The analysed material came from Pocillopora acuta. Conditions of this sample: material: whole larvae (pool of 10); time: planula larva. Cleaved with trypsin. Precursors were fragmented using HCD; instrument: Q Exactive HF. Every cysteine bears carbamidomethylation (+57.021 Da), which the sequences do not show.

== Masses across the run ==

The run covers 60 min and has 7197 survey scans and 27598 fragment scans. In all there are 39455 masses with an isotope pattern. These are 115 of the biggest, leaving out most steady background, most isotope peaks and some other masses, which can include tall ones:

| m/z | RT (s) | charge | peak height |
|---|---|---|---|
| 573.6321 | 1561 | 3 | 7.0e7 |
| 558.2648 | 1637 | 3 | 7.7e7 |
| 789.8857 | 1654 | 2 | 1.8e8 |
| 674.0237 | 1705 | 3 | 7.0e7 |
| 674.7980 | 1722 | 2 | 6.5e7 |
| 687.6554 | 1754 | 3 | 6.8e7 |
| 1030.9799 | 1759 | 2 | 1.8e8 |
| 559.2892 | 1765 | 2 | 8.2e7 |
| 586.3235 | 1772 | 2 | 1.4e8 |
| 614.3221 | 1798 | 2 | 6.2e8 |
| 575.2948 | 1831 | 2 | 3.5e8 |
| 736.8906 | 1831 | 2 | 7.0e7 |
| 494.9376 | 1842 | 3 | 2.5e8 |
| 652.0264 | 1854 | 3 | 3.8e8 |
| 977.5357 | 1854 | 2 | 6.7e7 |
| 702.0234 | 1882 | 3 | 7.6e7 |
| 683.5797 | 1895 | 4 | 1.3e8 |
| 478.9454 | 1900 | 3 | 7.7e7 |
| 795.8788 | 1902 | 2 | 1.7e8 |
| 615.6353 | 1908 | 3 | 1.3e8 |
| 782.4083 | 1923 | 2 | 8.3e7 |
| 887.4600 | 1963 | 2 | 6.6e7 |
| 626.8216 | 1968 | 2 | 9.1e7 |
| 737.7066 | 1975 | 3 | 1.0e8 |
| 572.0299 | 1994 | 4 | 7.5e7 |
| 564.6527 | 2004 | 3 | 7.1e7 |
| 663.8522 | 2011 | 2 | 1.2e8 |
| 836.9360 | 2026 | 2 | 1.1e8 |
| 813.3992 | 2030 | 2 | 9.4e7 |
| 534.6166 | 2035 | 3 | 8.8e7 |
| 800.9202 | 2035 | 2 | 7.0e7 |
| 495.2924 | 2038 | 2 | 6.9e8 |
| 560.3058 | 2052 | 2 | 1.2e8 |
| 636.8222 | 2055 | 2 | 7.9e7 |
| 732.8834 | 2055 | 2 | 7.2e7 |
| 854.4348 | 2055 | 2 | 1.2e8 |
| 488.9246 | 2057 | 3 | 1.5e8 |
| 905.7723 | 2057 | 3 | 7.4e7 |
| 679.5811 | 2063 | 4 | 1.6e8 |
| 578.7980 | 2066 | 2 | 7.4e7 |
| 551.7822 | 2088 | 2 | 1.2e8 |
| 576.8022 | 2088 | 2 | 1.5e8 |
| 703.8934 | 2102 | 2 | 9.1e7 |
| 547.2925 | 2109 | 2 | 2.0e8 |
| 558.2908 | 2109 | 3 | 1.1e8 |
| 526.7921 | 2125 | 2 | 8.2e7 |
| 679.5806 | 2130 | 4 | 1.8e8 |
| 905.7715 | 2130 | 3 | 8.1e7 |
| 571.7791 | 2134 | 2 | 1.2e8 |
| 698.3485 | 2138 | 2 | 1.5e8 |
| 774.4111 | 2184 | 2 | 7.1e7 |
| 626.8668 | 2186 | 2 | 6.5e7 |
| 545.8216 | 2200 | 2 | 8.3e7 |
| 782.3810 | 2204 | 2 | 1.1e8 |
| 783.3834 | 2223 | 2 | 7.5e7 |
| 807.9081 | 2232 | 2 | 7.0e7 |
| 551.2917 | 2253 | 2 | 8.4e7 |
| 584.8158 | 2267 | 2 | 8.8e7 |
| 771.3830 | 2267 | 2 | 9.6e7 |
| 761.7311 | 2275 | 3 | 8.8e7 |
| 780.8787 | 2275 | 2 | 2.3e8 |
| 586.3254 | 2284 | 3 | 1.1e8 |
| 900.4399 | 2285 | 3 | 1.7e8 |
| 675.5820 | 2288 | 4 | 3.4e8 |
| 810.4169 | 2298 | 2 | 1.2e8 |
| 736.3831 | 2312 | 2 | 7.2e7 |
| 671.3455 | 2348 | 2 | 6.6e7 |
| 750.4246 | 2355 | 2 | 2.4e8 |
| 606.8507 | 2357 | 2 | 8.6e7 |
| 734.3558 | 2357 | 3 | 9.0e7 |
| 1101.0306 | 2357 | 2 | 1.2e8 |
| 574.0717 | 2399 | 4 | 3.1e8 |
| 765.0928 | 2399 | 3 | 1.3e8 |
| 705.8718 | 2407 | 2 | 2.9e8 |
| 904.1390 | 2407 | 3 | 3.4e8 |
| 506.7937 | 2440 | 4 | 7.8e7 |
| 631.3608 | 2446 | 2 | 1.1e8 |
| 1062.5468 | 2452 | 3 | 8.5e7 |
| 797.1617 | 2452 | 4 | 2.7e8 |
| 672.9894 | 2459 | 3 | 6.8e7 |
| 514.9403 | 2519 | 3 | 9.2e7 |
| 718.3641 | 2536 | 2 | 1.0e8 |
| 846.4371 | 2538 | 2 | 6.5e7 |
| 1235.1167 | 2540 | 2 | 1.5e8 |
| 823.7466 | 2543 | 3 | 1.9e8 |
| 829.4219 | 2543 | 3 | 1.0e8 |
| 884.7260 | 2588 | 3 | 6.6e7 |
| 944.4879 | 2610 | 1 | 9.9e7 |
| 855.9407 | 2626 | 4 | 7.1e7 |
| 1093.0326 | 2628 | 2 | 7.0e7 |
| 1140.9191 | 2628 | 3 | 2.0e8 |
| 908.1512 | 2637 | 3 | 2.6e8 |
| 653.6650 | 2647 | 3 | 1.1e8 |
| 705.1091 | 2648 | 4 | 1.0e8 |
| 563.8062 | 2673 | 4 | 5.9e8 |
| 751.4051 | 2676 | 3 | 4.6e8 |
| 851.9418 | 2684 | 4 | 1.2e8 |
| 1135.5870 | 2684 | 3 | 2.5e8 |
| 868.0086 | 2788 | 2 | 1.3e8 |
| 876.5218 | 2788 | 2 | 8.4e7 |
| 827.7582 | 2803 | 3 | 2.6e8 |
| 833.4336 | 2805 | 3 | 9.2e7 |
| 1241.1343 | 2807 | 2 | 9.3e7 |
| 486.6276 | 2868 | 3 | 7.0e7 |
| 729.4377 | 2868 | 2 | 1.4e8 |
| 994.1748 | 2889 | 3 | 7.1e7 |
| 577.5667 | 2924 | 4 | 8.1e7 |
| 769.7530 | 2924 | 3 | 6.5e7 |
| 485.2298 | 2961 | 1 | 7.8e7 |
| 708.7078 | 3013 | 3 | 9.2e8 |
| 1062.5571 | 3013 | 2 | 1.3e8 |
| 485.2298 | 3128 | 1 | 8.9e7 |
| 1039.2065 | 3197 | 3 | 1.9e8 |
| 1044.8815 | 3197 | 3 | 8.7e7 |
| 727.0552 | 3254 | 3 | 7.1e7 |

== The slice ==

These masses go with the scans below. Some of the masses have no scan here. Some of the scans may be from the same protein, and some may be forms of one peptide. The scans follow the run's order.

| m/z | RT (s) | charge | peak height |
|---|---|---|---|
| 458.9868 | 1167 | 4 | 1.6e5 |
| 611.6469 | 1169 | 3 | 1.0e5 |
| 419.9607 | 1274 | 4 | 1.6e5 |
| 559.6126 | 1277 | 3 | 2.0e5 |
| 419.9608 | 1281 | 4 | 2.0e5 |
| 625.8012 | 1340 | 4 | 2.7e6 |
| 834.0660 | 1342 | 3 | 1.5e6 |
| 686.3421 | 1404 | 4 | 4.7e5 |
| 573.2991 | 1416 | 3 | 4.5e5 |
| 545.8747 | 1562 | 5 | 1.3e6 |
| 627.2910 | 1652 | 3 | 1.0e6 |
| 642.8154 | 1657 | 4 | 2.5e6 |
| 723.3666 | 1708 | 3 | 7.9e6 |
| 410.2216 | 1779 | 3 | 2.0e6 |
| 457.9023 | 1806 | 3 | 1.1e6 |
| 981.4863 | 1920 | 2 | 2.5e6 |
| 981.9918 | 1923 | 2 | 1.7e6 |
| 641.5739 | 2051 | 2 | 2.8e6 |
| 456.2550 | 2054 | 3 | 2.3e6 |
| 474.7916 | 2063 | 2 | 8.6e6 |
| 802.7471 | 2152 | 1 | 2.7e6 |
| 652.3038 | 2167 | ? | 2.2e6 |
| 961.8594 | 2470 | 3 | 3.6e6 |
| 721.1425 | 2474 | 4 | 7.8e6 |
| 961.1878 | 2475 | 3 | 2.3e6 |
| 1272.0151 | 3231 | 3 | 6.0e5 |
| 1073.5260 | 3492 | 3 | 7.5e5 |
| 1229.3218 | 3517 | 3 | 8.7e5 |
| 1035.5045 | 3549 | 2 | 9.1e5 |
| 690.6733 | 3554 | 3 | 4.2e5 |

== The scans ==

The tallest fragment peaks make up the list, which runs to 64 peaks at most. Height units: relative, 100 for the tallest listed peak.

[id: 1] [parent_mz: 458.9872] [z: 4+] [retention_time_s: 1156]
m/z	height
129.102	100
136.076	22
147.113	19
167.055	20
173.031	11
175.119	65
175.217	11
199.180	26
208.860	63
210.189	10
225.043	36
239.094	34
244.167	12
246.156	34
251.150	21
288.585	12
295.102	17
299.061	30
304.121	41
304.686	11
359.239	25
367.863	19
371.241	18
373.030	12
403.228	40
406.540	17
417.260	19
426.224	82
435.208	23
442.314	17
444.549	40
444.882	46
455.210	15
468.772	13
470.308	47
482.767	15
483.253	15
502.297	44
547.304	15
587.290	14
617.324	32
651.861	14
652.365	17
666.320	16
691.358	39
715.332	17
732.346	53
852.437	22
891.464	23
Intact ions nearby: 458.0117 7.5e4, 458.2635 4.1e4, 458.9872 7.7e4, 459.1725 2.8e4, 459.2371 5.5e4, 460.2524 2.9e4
Best match: RLTVHEDIHDDVVER (99%)
Marked peaks:
b7++ 426.224
y1+ 175.119
y6+ 732.346
b4+ 470.308
b11+++ isotope 444.882
y4+ 502.297
b11+++ 444.549
y3+ 403.228
y5+ 617.324
y7++ 435.208
b9+++ 367.863
b3+ 371.241
y6-NH3+ 715.332
a4+ 442.314
b11++ 666.320
b8++ 482.767
y11+++ 455.210

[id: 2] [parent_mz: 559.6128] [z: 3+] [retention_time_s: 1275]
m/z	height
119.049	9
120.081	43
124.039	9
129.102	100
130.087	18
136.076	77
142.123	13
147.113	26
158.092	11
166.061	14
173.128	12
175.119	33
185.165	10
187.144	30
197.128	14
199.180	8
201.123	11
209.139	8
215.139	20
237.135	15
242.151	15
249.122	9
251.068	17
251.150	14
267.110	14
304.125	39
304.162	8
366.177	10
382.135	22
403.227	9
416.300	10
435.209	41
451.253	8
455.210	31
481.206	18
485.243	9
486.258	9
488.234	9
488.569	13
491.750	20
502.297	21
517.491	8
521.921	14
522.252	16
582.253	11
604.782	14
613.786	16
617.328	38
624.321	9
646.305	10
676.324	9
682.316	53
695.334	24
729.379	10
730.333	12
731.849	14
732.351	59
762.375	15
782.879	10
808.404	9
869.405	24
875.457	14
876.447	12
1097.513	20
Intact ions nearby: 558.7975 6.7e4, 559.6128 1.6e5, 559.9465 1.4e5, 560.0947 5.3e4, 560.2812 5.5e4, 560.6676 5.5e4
Relative to scan 1, this peptide measures about 156.10 Da lighter. The peaks in common include that scan's y1+, y3+, y4+, y5+, y6+, y7++ and y11+++. Shifted by that mass: that scan's b3+ to 215.139 (b2+ here).
Best match: LTVHEDIHDDVVER (99%)
Marked peaks:
y6+ 732.351
y11++ 682.316
y7++ 435.209
y5+ 617.328
y1+ 175.119
y11+++ 455.210
a2+ 187.144
y7+ 869.405
b6+ 695.334
internal HED 382.135
y4+ 502.297
b2+ 215.139
y8++ 491.750
y9+ 1097.513
internal VHED 481.206
y10++ 613.786
y13+++ isotope 522.252
y12++ 731.849
y13+++ 521.921
b2-H2O+ 197.128
y10-H2O++ 604.782
y12+++ isotope 488.569
y1-NH3+ 158.092
internal VHE 366.177
y12+++ 488.234
y3+ 403.227
y2+ 304.162

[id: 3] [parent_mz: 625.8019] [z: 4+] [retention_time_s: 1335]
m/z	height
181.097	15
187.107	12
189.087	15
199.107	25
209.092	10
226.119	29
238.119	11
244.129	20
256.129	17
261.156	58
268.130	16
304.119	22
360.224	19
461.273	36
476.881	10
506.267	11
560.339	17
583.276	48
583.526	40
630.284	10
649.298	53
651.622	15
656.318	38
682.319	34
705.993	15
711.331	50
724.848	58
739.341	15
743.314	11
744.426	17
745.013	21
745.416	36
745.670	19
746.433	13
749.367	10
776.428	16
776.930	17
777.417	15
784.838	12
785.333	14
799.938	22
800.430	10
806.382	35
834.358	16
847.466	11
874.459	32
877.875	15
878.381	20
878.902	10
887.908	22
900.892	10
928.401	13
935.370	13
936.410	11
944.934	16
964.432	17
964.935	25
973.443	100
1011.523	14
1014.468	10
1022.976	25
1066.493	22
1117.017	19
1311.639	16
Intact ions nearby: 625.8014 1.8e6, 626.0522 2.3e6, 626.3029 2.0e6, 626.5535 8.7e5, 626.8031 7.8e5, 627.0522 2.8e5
Best match: LGPTSVGNYYHGQDHEGQVTVNK (99%)
Marked peaks:
y17++ 973.443
y2+ 261.156
y13++ 724.848
y17+++ 649.298
y19+++ 711.331
y21++++ 583.276
y21++++ isotope 583.526
y12++ 656.318
y4+ 461.273
y7+ 745.416
y14++ 806.382
y18+++ 682.319
y8+ 874.459
y18++ 1022.976
y17-NH3++ 964.935
internal PT 199.107
y15++ 887.908
y19++ 1066.493
y20+++ 745.013
b16++ 878.381
y2-NH3+ 244.129
y20++ 1117.017
y3+ 360.224
y5+ 560.339
y17-H2O++ 964.432
internal GPT 256.129
y12+ 1311.639
y16++ 944.934
internal TS 189.087
internal PT-H2O 181.097
y9+ 1011.523
internal SV 187.107
y9++ 506.267
y16-NH3++ 936.410
internal GPT-H2O 238.119
y15-H2O++ 878.902
y18-NH3++ 1014.468
y16+++ 630.284

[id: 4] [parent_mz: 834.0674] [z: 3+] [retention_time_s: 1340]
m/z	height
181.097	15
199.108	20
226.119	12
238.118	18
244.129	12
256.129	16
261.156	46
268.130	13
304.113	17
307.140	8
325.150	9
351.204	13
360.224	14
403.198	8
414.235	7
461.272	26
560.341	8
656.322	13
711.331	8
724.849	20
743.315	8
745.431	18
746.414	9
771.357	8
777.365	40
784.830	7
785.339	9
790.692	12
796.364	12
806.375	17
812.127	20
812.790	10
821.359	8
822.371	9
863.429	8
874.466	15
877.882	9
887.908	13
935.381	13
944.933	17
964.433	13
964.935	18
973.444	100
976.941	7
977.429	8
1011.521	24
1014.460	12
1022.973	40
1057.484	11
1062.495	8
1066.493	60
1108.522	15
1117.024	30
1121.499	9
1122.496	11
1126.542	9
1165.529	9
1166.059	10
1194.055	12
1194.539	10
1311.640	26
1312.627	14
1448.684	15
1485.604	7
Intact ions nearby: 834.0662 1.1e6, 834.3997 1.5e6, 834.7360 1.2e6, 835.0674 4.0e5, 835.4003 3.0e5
The same neutral mass as scan 3, at another charge and at about the same time. Recurring here: that scan's y13++, y14++, y15++, y16++, y17++, y18++, y19++ and y20++.
Best match: LGPTSVGNYYHGQDHEGQVTVNK (99%)
Marked peaks:
y17++ 973.444
y19++ 1066.493
y2+ 261.156
y21+++ 777.365
y18++ 1022.973
y20++ 1117.024
y12+ 1311.640
y4+ 461.272
y9+ 1011.521
y13++ 724.849
internal PT 199.108
y7+ 745.431
y17-NH3++ 964.935
internal GPT-H2O 238.118
y14++ 806.375
y16++ 944.933
internal GPT 256.129
internal PT-H2O 181.097
y8+ 874.466
y10-H2O+ 1108.522
y13+ 1448.684
y3+ 360.224
y15++ 887.908
y17-H2O++ 964.433
y12++ 656.322
b4-H2O+ 351.204
y2-NH3+ 244.129
y18-NH3++ 1014.460
y22++ 1194.055
y19-H2O++ 1057.484
y10+ 1126.542
y21++ 1165.529
y5+ 560.341
internal VTVN 414.235

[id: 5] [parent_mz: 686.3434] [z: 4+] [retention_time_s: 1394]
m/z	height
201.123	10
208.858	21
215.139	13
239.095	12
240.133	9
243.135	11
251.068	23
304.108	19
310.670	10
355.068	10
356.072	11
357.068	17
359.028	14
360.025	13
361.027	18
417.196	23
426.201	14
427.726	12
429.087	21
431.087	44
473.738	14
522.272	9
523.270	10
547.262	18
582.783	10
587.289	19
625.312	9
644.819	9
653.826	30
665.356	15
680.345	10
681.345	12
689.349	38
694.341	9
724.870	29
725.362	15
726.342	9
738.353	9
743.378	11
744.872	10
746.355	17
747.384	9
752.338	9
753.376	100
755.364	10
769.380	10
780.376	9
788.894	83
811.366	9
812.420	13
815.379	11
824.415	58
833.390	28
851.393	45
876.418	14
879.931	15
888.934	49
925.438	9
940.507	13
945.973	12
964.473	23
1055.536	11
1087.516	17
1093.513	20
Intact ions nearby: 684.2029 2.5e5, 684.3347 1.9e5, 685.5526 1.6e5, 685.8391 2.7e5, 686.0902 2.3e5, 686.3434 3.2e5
Best match: IPATGM(ox)YTIEAAGAAGGHDKFTSSSKR isolated at M+2 (95%)
Marked peaks:
y15++ 753.376
y16++ 788.894
y17++ 824.415
y18++ 888.934
b8+ 851.393
y13++ 689.349
y12++ 653.826
y14++ 724.870
b8-H2O+ 833.390
b9+ 964.473
b10+ 1093.513
b6+ 587.289
y6+ 665.356
y18-H2O++ 879.931
y26+++ 876.418
internal TI 215.139
y8+ 940.507
y7+ 812.420
precursor-H2O++++ 681.345
y9+ 1055.536
internal IE 243.135
b23+++ 755.364
y15-NH3++ 744.872
y13-H2O++ 680.345
y16-NH3++ 780.376
b22+++ 726.342
y11++ 625.312
y12-H2O++ 644.819

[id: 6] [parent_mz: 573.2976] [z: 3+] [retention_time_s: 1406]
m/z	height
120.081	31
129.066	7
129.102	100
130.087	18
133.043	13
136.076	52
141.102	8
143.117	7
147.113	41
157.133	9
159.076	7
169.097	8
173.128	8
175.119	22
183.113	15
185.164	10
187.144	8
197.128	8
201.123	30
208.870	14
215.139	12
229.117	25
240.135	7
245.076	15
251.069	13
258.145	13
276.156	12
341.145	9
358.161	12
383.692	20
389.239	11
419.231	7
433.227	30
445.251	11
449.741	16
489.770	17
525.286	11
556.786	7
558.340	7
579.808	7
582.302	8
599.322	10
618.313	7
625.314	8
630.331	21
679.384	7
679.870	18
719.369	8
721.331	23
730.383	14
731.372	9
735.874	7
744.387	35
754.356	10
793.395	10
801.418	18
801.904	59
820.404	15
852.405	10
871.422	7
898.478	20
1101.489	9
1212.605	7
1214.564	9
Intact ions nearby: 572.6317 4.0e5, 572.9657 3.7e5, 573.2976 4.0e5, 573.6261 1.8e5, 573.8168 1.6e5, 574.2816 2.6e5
Best match: HVGPNTDVPAGDIGVGGR (90%)
Marked peaks:
b7+ 721.331
y1+ 175.119
y10+ 898.478
y9+ 801.418
y10++ 449.741
b8+ 820.404
y8+ 730.383
y5+ 445.251
y12++ 556.786
y6+ 558.340

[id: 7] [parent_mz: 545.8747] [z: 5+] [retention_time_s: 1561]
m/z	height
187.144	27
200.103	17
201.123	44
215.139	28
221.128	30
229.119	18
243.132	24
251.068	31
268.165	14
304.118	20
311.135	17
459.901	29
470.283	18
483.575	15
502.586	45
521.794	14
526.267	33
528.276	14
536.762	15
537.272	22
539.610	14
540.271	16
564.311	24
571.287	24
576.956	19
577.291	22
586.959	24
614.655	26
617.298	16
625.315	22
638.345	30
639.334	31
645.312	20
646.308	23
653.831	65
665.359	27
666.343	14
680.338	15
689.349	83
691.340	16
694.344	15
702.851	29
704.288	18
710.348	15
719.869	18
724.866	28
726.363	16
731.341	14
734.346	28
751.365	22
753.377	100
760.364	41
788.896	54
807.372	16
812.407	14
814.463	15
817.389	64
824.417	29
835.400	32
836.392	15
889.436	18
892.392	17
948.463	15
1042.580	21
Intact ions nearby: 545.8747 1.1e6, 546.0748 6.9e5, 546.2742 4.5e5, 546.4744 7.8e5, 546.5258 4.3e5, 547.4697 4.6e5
Best match: IPATGMYTIEAAGAAGGHDKFTSSSKR isolated at M+1 (99%)
Marked peaks:
y15++ 753.377
y13++ 689.349
y12++ 653.831
b8-H2O+ 817.389
y16++ 788.896
y15+++ 502.586
y16+++ 526.267
b8+ 835.400
y17++ 824.417
y13+++ 459.901
y14++ 724.866
internal TI 215.139
b7+ 734.346
y6+ 665.359
internal TI-CO 187.144
y5+ 564.311
b6+ 571.287
internal IE 243.132
y11++ 625.315
y12-NH3++ 645.312
internal AAG 200.103
y14+++ 483.575
b20-NH3++ 948.463
y13-H2O++ 680.338
y9++ 528.276

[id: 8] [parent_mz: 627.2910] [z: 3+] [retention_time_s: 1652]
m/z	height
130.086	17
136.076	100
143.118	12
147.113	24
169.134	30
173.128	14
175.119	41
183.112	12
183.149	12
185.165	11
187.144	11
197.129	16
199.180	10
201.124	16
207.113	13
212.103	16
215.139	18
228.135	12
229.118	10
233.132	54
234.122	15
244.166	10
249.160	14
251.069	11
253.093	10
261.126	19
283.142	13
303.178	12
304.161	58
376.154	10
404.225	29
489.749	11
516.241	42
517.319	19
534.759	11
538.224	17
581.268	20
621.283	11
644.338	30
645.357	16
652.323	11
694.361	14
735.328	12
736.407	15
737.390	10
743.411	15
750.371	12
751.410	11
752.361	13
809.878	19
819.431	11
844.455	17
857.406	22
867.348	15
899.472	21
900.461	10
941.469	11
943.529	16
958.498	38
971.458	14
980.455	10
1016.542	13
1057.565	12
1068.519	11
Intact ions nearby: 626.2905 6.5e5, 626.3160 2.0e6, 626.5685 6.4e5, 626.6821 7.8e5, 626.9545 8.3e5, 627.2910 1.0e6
Best match: unassigned

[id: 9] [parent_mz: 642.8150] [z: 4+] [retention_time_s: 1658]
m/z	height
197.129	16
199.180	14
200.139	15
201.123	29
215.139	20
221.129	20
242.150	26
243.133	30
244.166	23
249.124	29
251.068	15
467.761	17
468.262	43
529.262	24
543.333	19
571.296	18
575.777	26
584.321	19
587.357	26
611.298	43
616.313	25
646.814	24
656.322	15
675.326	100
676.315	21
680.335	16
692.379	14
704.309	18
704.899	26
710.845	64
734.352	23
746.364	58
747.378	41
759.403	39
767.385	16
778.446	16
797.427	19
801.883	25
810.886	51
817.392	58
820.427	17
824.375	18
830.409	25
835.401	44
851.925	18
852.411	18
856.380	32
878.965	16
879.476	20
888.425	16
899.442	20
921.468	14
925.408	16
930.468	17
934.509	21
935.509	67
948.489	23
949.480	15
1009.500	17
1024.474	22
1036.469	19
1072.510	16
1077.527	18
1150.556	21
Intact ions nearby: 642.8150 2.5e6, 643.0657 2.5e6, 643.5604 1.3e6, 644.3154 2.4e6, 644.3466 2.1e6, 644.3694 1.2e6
Best match: IPATGMYTIEAAGAAGGHDKFTSSSK (90%)
Marked peaks:
y14++ 675.326
y15++ 710.845
b8-H2O+ 817.392
y16++ 746.364
y17++ 810.886
b8+ 835.401
y12++ 611.298
internal IE 243.133
internal FT 249.124
y11++ 575.777
y17-H2O++ 801.883
y13++ 646.814
b9+ 948.489
b7+ 734.352
y11+ 1150.556
internal FT-CO 221.129
y8+ 899.442
internal TI 215.139
b6+ 571.296
b10+ 1077.527
b9-H2O+ 930.468
b22-NH3++ 1072.510
y7-NH3+ 767.385
internal TI-H2O 197.129
y6+ 656.322

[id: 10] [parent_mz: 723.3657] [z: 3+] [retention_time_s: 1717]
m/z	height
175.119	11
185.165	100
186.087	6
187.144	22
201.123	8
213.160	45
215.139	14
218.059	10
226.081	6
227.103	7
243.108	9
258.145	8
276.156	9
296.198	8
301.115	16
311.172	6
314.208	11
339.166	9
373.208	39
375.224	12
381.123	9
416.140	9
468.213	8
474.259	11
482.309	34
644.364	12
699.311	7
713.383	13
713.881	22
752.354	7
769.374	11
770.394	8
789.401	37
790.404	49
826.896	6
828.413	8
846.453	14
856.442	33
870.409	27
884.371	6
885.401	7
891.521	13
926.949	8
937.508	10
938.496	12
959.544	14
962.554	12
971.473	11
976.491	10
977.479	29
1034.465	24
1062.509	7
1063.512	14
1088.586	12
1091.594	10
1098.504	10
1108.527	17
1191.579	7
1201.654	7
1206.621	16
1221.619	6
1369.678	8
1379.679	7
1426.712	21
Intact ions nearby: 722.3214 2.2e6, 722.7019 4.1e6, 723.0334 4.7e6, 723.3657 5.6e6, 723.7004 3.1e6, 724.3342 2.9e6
Best match: VITLSDSAGTIHDPDGITPEK isolated at M+2 (99%)
Marked peaks:
a2+ 185.165
b2+ 213.160
y3+ 373.208
y8+ 856.442
y19++ 977.479
y17++ 870.409
internal IT-CO 187.144
y10+ 1108.527
internal IT 215.139
y6+ 644.364
b3+ 314.208
y15++ 769.374
y4+ 474.259
y9+ 971.473
y2+ 276.156
b3-H2O+ 296.198
internal LS 201.123
y2-H2O+ 258.145
y18++ 926.949
internal PE 227.103
y13+ 1379.679
y16++ 826.896
y11+ 1221.619

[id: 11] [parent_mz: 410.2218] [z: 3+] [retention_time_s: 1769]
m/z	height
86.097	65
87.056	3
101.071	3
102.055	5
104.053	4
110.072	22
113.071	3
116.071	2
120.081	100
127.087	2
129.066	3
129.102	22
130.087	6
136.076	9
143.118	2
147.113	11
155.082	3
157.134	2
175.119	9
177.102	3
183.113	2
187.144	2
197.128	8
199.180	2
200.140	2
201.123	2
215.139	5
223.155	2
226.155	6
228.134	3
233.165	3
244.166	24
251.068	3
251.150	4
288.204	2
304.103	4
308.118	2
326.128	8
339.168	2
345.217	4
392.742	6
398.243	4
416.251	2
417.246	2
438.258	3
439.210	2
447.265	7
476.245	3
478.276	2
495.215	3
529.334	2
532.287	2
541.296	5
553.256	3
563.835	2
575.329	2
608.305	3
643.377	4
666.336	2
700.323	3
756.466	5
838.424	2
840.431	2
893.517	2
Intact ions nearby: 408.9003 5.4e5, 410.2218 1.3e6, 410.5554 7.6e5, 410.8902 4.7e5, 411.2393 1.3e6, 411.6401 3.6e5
Best match: FGMHLNIATPK (99%)
Marked peaks:
imm. F 120.081
imm. L/I 86.097
y2+ 244.166
imm. H 110.072
y1-H2O+ 129.102
y1+ 147.113
internal GMH 326.128
y8++ 447.265
y2-H2O+ 226.155
y1-NH3+ 130.087
y7+ 756.466
y10++ 541.296
y3+ 345.217
imm. M 104.053
internal HL 251.150
y4-H2O+ 398.243
y6+ 643.377
a2+ 177.102
b6+ 700.323
y8-H2O++ 438.258
internal LN 228.134
imm. N 87.056
internal HLNI 478.276
y8+ 893.517
internal GMHL 439.210
y10-H2O++ 532.287
y4+ 416.251
internal HL-CO 223.155
y5+ 529.334
internal LN-CO 200.140

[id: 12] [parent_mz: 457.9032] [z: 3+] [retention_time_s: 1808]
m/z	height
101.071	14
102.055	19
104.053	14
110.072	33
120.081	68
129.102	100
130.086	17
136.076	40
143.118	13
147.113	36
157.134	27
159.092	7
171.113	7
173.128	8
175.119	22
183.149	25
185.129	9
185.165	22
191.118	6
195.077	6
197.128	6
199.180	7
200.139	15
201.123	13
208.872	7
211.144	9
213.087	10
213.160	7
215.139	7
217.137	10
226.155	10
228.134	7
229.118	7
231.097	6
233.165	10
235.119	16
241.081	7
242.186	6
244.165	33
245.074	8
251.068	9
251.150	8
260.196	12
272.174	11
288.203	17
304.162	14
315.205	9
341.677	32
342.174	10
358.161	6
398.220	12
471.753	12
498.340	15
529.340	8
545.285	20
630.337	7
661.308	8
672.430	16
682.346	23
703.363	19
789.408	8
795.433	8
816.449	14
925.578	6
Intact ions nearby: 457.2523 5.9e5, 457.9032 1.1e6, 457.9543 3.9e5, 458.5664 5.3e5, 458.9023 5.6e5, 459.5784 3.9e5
Best match: EEAVFLHCLPR isolated at M+1 (99%)
Marked peaks:
imm. F 120.081
imm. H 110.072
y5++ 341.677
y5+ 682.346
y1+ 175.119
y4+ 545.285
a1+ 102.055
y6++ 398.220
y7++ 471.753
y2+ 272.174
y6+ 795.433
b2-H2O+ 241.081
a2+ 231.097

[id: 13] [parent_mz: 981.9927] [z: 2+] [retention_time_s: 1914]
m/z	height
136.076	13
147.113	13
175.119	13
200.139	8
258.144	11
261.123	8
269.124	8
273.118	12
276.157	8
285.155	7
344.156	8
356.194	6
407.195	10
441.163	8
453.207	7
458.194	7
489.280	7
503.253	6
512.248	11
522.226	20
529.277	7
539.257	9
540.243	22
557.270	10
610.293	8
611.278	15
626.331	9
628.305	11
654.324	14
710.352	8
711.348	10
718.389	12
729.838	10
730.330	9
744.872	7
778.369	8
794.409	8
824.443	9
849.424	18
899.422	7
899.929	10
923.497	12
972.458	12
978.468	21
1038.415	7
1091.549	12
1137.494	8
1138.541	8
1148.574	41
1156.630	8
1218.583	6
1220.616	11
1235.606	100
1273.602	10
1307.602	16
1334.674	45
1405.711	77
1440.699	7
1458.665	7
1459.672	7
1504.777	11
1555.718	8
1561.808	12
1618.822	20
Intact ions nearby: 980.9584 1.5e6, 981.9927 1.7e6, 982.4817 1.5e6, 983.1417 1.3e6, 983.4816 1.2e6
Best match: ASNAGGVAVSGLEMTQNSLR isolated at M+1 (99%)
Marked peaks:
y11+ 1235.606
y13+ 1405.711
y12+ 1334.674
y10+ 1148.574
b7-NH3+ 540.243
y8+ 978.468
y16+ 1618.822
y7+ 849.424
b8-NH3+ 611.278
y1+ 175.119
b3+ 273.118
y9+ 1091.549
y15+ 1561.808
y6+ 718.389
y14+ 1504.777
internal AVS 258.144
b8+ 628.305
b7+ 557.270
b7-H2O+ 539.257
b9-NH3+ 710.352
b4+ 344.156
b8-H2O+ 610.293
internal AGGV 285.155
y4+ 489.280
y11-NH3+ 1218.583

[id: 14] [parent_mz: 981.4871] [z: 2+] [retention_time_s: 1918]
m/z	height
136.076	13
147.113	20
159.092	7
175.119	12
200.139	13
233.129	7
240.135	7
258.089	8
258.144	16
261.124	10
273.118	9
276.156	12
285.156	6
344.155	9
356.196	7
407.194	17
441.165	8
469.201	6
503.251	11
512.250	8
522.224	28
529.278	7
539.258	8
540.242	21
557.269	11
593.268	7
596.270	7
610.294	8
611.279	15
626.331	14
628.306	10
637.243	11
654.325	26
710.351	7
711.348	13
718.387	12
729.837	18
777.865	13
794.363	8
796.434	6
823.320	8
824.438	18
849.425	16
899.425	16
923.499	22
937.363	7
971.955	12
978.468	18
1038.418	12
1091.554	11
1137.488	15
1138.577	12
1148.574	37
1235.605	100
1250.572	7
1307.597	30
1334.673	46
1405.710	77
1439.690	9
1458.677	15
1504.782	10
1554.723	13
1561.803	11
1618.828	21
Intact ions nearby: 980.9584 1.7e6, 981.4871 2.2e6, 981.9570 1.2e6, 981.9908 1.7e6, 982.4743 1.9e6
Best match: ASNAGGVAVSGLEMTQNSLR (99%)
Marked peaks:
y11+ 1235.605
y13+ 1405.710
y12+ 1334.673
y10+ 1148.574
b7-NH3+ 540.242
y16+ 1618.828
y8+ 978.468
internal AVS 258.144
y7+ 849.425
b8-NH3+ 611.279
y1+ 175.119
y6+ 718.387
y15+ 1561.803
b7+ 557.269
y9+ 1091.554
y14+ 1504.782
b8+ 628.306
b3+ 273.118
b4+ 344.155
b7-H2O+ 539.258
b8-H2O+ 610.294
b9-NH3+ 710.351
internal AVS-H2O 240.135
internal AGGV 285.156

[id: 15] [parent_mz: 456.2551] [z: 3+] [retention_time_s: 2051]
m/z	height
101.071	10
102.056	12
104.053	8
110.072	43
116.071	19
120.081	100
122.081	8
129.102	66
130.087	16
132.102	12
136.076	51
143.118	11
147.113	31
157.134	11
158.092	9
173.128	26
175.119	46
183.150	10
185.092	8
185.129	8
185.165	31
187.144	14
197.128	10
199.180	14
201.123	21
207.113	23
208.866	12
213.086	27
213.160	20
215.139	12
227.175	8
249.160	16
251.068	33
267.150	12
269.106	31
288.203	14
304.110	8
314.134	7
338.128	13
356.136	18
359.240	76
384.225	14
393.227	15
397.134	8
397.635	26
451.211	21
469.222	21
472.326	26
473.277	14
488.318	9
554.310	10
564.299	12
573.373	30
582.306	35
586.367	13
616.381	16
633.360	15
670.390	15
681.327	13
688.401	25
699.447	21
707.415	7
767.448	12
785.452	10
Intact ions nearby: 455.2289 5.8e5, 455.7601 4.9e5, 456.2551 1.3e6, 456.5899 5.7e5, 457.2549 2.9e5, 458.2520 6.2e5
Best match: MHSLLPDTIAIR (99%)
Marked peaks:
y3+ 359.240
y1+ 175.119
imm. H 110.072
b5+ 582.306
b2+ 269.106
y5+ 573.373
y4+ 472.326
y6+ 688.401
b4-H2O+ 451.211
b4+ 469.222
b3+ 356.136
y6-H2O+ 670.390
y7++ 393.227
y2+ 288.203
y7-H2O++ 384.225
b3-H2O+ 338.128
y7-H2O+ 767.448
b5-H2O+ 564.299
y7+ 785.452
a5+ 554.310
y1-NH3+ 158.092
imm. M 104.053
internal PDT 314.134

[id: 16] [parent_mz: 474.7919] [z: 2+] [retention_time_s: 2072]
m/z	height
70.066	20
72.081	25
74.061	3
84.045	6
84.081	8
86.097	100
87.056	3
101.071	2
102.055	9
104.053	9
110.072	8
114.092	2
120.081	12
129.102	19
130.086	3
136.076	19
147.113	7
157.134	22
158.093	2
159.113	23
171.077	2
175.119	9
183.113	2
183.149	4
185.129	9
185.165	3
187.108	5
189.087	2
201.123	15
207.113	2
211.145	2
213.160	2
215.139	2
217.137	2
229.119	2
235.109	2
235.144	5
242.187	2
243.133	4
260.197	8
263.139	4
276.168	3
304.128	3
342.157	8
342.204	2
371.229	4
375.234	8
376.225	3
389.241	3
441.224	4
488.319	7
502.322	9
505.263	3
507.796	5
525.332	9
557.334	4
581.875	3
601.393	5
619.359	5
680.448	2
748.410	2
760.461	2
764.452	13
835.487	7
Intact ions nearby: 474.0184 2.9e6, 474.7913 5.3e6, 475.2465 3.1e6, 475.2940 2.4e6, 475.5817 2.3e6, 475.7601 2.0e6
Best match: LAYVLELK (99%)
Marked peaks:
imm. L/I 86.097
imm. V 72.081
a2+ 157.134
imm. Y 136.076
y1-H2O+ 129.102
y6+ 764.452
b2+ 185.129
imm. E 102.055
y4+ 502.322
y2+ 260.197
imm. K-NH3 84.081
y1+ 147.113
y7+ 835.487
imm. E-H2O 84.045
internal YV-CO 235.144
y5+ 601.393
internal YV 263.139
internal LE 243.133
y3-H2O+ 371.229
internal YVLE 505.263
internal YVL 376.225
y1-NH3+ 130.086
y3+ 389.241
internal VL-CO 185.165
y2-H2O+ 242.187
internal AY-CO 207.113
internal VLE 342.204
internal LE-CO 215.139
internal VL 213.160
internal AY 235.109

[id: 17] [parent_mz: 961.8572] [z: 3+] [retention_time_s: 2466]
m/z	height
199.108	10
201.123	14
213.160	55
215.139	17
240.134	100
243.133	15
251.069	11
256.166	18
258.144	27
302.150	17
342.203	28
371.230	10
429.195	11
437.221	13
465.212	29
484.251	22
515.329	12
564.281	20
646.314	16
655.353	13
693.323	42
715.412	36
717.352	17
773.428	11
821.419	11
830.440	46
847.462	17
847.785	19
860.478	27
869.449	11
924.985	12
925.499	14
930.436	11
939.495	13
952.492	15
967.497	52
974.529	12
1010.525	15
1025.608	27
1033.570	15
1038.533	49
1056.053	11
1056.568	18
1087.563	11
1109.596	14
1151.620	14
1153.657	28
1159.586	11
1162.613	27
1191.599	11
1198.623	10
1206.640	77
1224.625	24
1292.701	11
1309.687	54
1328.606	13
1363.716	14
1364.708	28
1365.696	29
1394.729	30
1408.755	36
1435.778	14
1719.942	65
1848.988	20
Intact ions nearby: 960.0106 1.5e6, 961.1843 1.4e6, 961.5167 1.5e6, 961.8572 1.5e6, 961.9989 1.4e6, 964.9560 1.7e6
Best match: VLEKPGFYVEPTIVTGLAHDAEIVQR isolated at M+2 (99%)
Marked peaks:
internal EK-H2O 240.134
y22++ 1206.640
y16+ 1719.942
b2+ 213.160
y12+ 1309.687
y8+ 967.497
y9+ 1038.533
y7+ 830.440
internal PGFYVE 693.323
y13+ 1408.755
y6+ 715.412
internal PGFY 465.212
b3+ 342.203
b10+ 1162.613
y16++ 860.478
internal EK 258.144
y8++ 484.251
y17+ 1848.988
internal PGFYV 564.281
internal TI 215.139
internal PGF 302.150
b9+ 1033.570
internal LE 243.133
y10+ 1151.620
internal VT 201.123
y12++ 655.353
y18++ 974.529
y17++ 924.985
y4+ 515.329
internal DAEI 429.195
y19++ 1056.053
y11-NH3+ 1191.599
internal LEK 371.230
internal PT 199.108

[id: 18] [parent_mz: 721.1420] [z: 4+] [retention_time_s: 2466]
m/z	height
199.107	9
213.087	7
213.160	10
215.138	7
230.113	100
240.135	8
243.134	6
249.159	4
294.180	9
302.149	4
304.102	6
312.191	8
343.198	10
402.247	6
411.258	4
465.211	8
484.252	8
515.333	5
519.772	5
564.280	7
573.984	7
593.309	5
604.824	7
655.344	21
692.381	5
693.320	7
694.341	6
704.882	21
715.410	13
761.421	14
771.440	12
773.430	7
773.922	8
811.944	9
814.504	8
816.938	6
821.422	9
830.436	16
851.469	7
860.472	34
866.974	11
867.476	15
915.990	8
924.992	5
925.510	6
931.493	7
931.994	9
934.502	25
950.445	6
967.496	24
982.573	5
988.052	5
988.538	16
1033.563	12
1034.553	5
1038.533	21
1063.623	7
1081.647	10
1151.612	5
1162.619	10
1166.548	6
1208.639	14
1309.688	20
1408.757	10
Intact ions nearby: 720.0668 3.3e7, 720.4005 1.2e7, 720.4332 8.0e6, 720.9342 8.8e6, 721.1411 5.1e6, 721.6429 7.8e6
Best match: VLEKPGFYVEPTIVTGLAHDAEIVQR (99%)
Marked peaks:
y16++ 860.472
b8+ 934.502
y8+ 967.496
y12++ 655.344
y9+ 1038.533
y13++ 704.882
y12+ 1309.688
y7+ 830.436
y11+ 1208.639
y14++ 761.421
y6+ 715.410
b9+ 1033.563
b7+ 771.440
b2+ 213.160
b10+ 1162.619
internal TGLA 343.198
y13+ 1408.757
internal PT 199.107
internal PTI-H2O 294.180
y15++ 811.944
internal PTI 312.191
y8++ 484.252
internal PGFY 465.211
y17-H2O++ 915.990
internal PGFYV 564.280
y11++ 604.824
y16+++ 573.984
internal PGFYVE 693.320
internal TI 215.138
y16-H2O++ 851.469
internal LE 243.134
y3+ 402.247
y17++ 924.992
y10+ 1151.612
y9++ 519.772
y4+ 515.333
internal PTIV 411.258
internal PGF 302.149

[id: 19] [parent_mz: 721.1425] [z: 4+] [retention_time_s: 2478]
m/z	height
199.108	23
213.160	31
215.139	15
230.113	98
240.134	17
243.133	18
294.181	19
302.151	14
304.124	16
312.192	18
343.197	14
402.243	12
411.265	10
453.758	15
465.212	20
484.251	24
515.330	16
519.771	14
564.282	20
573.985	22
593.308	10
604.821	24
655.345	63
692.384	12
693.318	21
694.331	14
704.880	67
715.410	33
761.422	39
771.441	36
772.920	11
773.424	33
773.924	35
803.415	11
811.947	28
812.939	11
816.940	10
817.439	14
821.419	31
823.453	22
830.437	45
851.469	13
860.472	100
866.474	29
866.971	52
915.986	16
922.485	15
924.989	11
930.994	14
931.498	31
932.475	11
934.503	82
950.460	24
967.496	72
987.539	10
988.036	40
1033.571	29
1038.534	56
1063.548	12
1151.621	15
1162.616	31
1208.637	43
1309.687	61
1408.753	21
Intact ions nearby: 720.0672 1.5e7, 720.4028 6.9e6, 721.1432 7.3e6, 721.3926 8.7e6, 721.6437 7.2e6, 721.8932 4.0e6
Same precursor as scan 18 and at about the same time. Shared peaks include scan 18's y12++, y13+, y13++, y14++, y15++, y16++, y16+++ and y17++.
Best match: VLEKPGFYVEPTIVTGLAHDAEIVQR (99%)
Marked peaks:
y16++ 860.472
b8+ 934.503
y8+ 967.496
y13++ 704.880
y12++ 655.345
y12+ 1309.687
y9+ 1038.534
y7+ 830.437
y11+ 1208.637
y14++ 761.422
b7+ 771.441
y6+ 715.410
b10+ 1162.616
b2+ 213.160
b9+ 1033.571
y15++ 811.947
y11++ 604.821
y8++ 484.251
y8-NH3+ 950.460
internal PT 199.108
y16+++ 573.985
y13+ 1408.753
internal PGFY 465.212
internal PGFYV 564.282
internal PTI-H2O 294.181
internal PTI 312.192
internal LE 243.133
y4+ 515.330
y17-H2O++ 915.986
internal TI 215.139
y10+ 1151.621
internal PGF 302.151
internal TGLA 343.197
y9++ 519.771
y16-H2O++ 851.469
y3+ 402.243
y17++ 924.989

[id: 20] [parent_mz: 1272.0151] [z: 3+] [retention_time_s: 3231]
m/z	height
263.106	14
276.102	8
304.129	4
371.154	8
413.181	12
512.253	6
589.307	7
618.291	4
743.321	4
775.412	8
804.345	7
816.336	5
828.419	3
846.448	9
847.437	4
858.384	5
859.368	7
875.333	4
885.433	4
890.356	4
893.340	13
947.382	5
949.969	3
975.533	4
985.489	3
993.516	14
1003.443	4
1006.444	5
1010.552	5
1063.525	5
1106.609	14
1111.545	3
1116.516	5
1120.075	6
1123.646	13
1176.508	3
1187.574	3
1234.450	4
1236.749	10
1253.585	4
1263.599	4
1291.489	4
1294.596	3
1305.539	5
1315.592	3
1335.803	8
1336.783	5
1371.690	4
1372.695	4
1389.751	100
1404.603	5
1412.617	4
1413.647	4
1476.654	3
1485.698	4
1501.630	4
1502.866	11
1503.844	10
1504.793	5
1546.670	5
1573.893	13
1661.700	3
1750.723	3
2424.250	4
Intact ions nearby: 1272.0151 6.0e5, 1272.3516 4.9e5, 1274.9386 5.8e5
Best match: KILELGGNNAIIVM(ox)DDADLNLAIPSVLFASVGTAGQR isolated at M+2 (85%)
Marked peaks:
y14+ 1389.751
y10+ 993.516
y11+ 1106.609
b11+ 1123.646
y16+ 1573.893
b12+ 1236.749
y9+ 846.448
y8+ 775.412
b13+ 1335.803
y6+ 589.307
b21++ 1120.075
b20++ 1063.525
b10+ 1010.552
y14-NH3+ 1372.695
y9-H2O+ 828.419
b18++ 949.969

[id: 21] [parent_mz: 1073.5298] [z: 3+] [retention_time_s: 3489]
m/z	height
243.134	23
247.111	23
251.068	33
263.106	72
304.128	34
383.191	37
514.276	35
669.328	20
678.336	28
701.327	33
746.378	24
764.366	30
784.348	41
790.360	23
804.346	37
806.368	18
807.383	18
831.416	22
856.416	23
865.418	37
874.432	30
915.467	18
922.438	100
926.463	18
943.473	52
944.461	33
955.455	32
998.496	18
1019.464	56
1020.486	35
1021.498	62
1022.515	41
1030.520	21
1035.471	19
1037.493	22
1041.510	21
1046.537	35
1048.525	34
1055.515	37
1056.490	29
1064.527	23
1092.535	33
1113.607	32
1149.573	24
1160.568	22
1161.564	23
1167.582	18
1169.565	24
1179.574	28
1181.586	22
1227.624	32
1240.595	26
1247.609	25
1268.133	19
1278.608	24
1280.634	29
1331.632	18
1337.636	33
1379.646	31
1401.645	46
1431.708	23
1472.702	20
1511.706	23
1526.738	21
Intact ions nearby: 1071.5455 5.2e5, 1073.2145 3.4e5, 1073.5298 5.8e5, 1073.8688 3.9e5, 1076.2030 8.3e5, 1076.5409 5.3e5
Best match: ILSDASQEVPEWLEEIAESAVGTSYGPAGGR (90%)
Marked peaks:
y10+ 922.438
y11+ 1021.498
b9+ 943.473
internal PEWLEE 784.348
b10-H2O+ 1022.515
y9+ 865.418
y6+ 514.276
b12-H2O+ 1337.636
y12+ 1092.535
y15+ 1379.646
y8+ 764.366
y13+ 1179.574
b11+ 1169.565
y13-H2O+ 1161.564
b9-NH3+ 926.463

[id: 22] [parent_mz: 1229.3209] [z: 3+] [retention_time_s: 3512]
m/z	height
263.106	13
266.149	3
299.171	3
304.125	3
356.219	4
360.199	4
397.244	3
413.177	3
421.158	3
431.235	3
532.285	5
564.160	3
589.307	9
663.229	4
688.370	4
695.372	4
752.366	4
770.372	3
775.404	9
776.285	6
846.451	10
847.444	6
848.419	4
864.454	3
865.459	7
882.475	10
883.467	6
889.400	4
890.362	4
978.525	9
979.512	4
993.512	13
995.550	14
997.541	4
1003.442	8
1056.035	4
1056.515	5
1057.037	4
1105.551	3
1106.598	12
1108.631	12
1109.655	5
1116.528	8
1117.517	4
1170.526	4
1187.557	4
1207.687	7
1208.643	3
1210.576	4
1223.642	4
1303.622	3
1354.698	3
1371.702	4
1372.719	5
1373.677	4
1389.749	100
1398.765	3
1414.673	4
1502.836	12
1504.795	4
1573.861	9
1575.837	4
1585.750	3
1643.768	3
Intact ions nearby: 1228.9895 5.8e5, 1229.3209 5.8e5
Best match: ILELGGNNAIIVM(ox)DDADLNLAIPSVLFASVGTAGQR isolated at M+2 (90%)
Marked peaks:
y14+ 1389.749
b10+ 995.550
y10+ 993.512
b11+ 1108.631
y11+ 1106.598
y15+ 1502.836
b9+ 882.475
y9+ 846.451
y6+ 589.307
b10-NH3+ 978.525
y16+ 1573.861
y8+ 775.404
b12+ 1207.687
b9-NH3+ 865.459
y14-NH3+ 1372.719
y5+ 532.285
b3+ 356.219
y14++ 695.372
y3+ 360.199
y7+ 688.370
b9-H2O+ 864.454
internal IPSV 397.244
internal NAI 299.171
y4+ 431.235

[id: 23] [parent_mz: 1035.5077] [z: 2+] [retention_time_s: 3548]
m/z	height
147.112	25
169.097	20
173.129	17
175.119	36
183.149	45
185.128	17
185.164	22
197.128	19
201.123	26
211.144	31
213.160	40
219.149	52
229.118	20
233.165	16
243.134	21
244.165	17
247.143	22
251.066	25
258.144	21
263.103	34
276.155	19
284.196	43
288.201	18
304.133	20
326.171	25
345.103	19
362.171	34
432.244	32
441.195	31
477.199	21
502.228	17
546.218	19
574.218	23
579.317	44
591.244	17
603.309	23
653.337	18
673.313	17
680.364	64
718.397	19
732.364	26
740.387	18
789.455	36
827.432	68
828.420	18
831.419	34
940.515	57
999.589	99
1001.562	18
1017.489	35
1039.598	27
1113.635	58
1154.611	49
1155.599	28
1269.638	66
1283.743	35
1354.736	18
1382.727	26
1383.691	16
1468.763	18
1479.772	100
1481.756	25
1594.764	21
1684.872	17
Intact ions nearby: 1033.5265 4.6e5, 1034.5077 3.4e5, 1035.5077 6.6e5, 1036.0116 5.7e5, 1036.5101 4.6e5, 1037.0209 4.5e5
Best match: VFDDNPLDDVLFTFGVEK (99%)
Marked peaks:
y13+ 1479.772
y7+ 827.432
y11+ 1269.638
y6+ 680.364
y8+ 940.515
a2+ 219.149
y10+ 1154.611
y5+ 579.317
b3+ 362.171
y4+ 432.244
internal PLDD 441.195
y9+ 1039.598
y12+ 1382.727
y1+ 147.112
internal PLD 326.171
b5-NH3+ 574.218
b2+ 247.143
y2-H2O+ 258.144
b4+ 477.199
internal DDN 345.103
y2+ 276.155
y13++ 740.387
b5+ 591.244

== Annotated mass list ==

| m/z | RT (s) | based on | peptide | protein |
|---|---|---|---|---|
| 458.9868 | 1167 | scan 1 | RLTVHEDIHDDVVER | aldehyde dehydrogenase (NAD(+)) (A0A3M6TN89) |
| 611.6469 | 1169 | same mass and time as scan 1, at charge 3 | RLTVHEDIHDDVVER | aldehyde dehydrogenase (NAD(+)) (A0A3M6TN89) |
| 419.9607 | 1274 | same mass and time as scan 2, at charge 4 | LTVHEDIHDDVVER | aldehyde dehydrogenase (NAD(+)) (A0A3M6TN89) |
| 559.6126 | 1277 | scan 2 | LTVHEDIHDDVVER | aldehyde dehydrogenase (NAD(+)) (A0A3M6TN89) |
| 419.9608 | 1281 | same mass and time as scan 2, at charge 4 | LTVHEDIHDDVVER | aldehyde dehydrogenase (NAD(+)) (A0A3M6TN89) |
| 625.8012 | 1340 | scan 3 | LGPTSVGNYYHGQDHEGQVTVNK | Uncharacterized protein (A0A3M6V379) |
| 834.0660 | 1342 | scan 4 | LGPTSVGNYYHGQDHEGQVTVNK | Uncharacterized protein (A0A3M6V379) |
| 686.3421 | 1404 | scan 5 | IPATGM(ox)YTIEAAGAAGGHDKFTSSSKR isolated at M+2 | Uncharacterized protein (A0A3M6V379) |
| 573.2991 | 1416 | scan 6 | HVGPNTDVPAGDIGVGGR | Glutamate dehydrogenase (A0A3M6TAE4) |
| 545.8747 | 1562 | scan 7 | IPATGMYTIEAAGAAGGHDKFTSSSKR isolated at M+1 | Uncharacterized protein (A0A3M6V379) |
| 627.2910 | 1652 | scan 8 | unknown | - |
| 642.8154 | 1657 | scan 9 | IPATGMYTIEAAGAAGGHDKFTSSSK | Uncharacterized protein (A0A3M6V379) |
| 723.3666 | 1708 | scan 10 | VITLSDSAGTIHDPDGITPEK isolated at M+2 | Glutamate dehydrogenase (A0A3M6TAE4) |
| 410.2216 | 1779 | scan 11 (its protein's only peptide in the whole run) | FGMHLNIATPK | ornithine carbamoyltransferase (A0A3M6UPR6) (rests on one peptide) |
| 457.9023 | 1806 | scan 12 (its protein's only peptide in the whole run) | EEAVFLHCLPR isolated at M+1 | ornithine carbamoyltransferase (A0A3M6UPR6) (rests on one peptide) |
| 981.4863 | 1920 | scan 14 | ASNAGGVAVSGLEMTQNSLR | Glutamate dehydrogenase (A0A3M6TAE4) |
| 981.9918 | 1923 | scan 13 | ASNAGGVAVSGLEMTQNSLR isolated at M+1 | Glutamate dehydrogenase (A0A3M6TAE4) |
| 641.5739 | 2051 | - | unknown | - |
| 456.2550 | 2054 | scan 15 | MHSLLPDTIAIR | WSC domain-containing protein (A0A3M6U6V8) |
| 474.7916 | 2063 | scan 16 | LAYVLELK | Glutamate dehydrogenase (A0A3M6TAE4) |
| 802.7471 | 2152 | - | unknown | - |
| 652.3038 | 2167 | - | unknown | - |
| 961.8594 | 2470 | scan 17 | VLEKPGFYVEPTIVTGLAHDAEIVQR isolated at M+2 | aldehyde dehydrogenase (NAD(+)) (A0A3M6TN89) |
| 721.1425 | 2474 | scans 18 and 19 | VLEKPGFYVEPTIVTGLAHDAEIVQR | aldehyde dehydrogenase (NAD(+)) (A0A3M6TN89) |
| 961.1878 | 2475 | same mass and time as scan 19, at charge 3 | VLEKPGFYVEPTIVTGLAHDAEIVQR | aldehyde dehydrogenase (NAD(+)) (A0A3M6TN89) |
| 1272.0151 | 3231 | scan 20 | KILELGGNNAIIVM(ox)DDADLNLAIPSVLFASVGTAGQR isolated at M+2 | aldehyde dehydrogenase (NAD(+)) (A0A3M6TN89) |
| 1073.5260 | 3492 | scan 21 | ILSDASQEVPEWLEEIAESAVGTSYGPAGGR | RNA helicase (A0A3M6UXQ2) |
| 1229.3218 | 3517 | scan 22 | ILELGGNNAIIVM(ox)DDADLNLAIPSVLFASVGTAGQR isolated at M+2 | aldehyde dehydrogenase (NAD(+)) (A0A3M6TN89) |
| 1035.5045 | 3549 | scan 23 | VFDDNPLDDVLFTFGVEK | WSC domain-containing protein (A0A3M6U6V8) |
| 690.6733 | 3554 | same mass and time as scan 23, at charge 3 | VFDDNPLDDVLFTFGVEK | WSC domain-containing protein (A0A3M6U6V8) |

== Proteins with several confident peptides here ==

- Scans 1, 2, 17, 18, 19, 20 and 22: 5 peptides of aldehyde dehydrogenase (NAD(+)) (pdam_00021400, A0A3M6TN89, Pocillopora damicornis). These scans cover residues 259-295, 301-315 and 367-392 of its 505 residues.
- Scans 3, 4, 5, 7 and 9: 3 peptides of Uncharacterized protein (pdam_00019317, A0A3M6V379, Pocillopora damicornis). These scans cover residues 266-288 and 295-321 of its 539 residues.
- Scans 6, 10, 13, 14 and 16: 4 peptides of Glutamate dehydrogenase (pdam_00010910, A0A3M6TAE4, Pocillopora damicornis). These scans cover residues 164-181, 265-293 and 378-397 of its 455 residues.
- Scans 11 and 12: 2 peptides of ornithine carbamoyltransferase (pdam_00018733, A0A3M6UPR6, Pocillopora damicornis). These scans cover residues 226-236 and 311-321 of its 376 residues.
- Scans 15 and 23: 2 peptides of WSC domain-containing protein (pdam_00011244, A0A3M6U6V8, Pocillopora damicornis). These scans cover residues 483-494 and 519-536 of its 712 residues.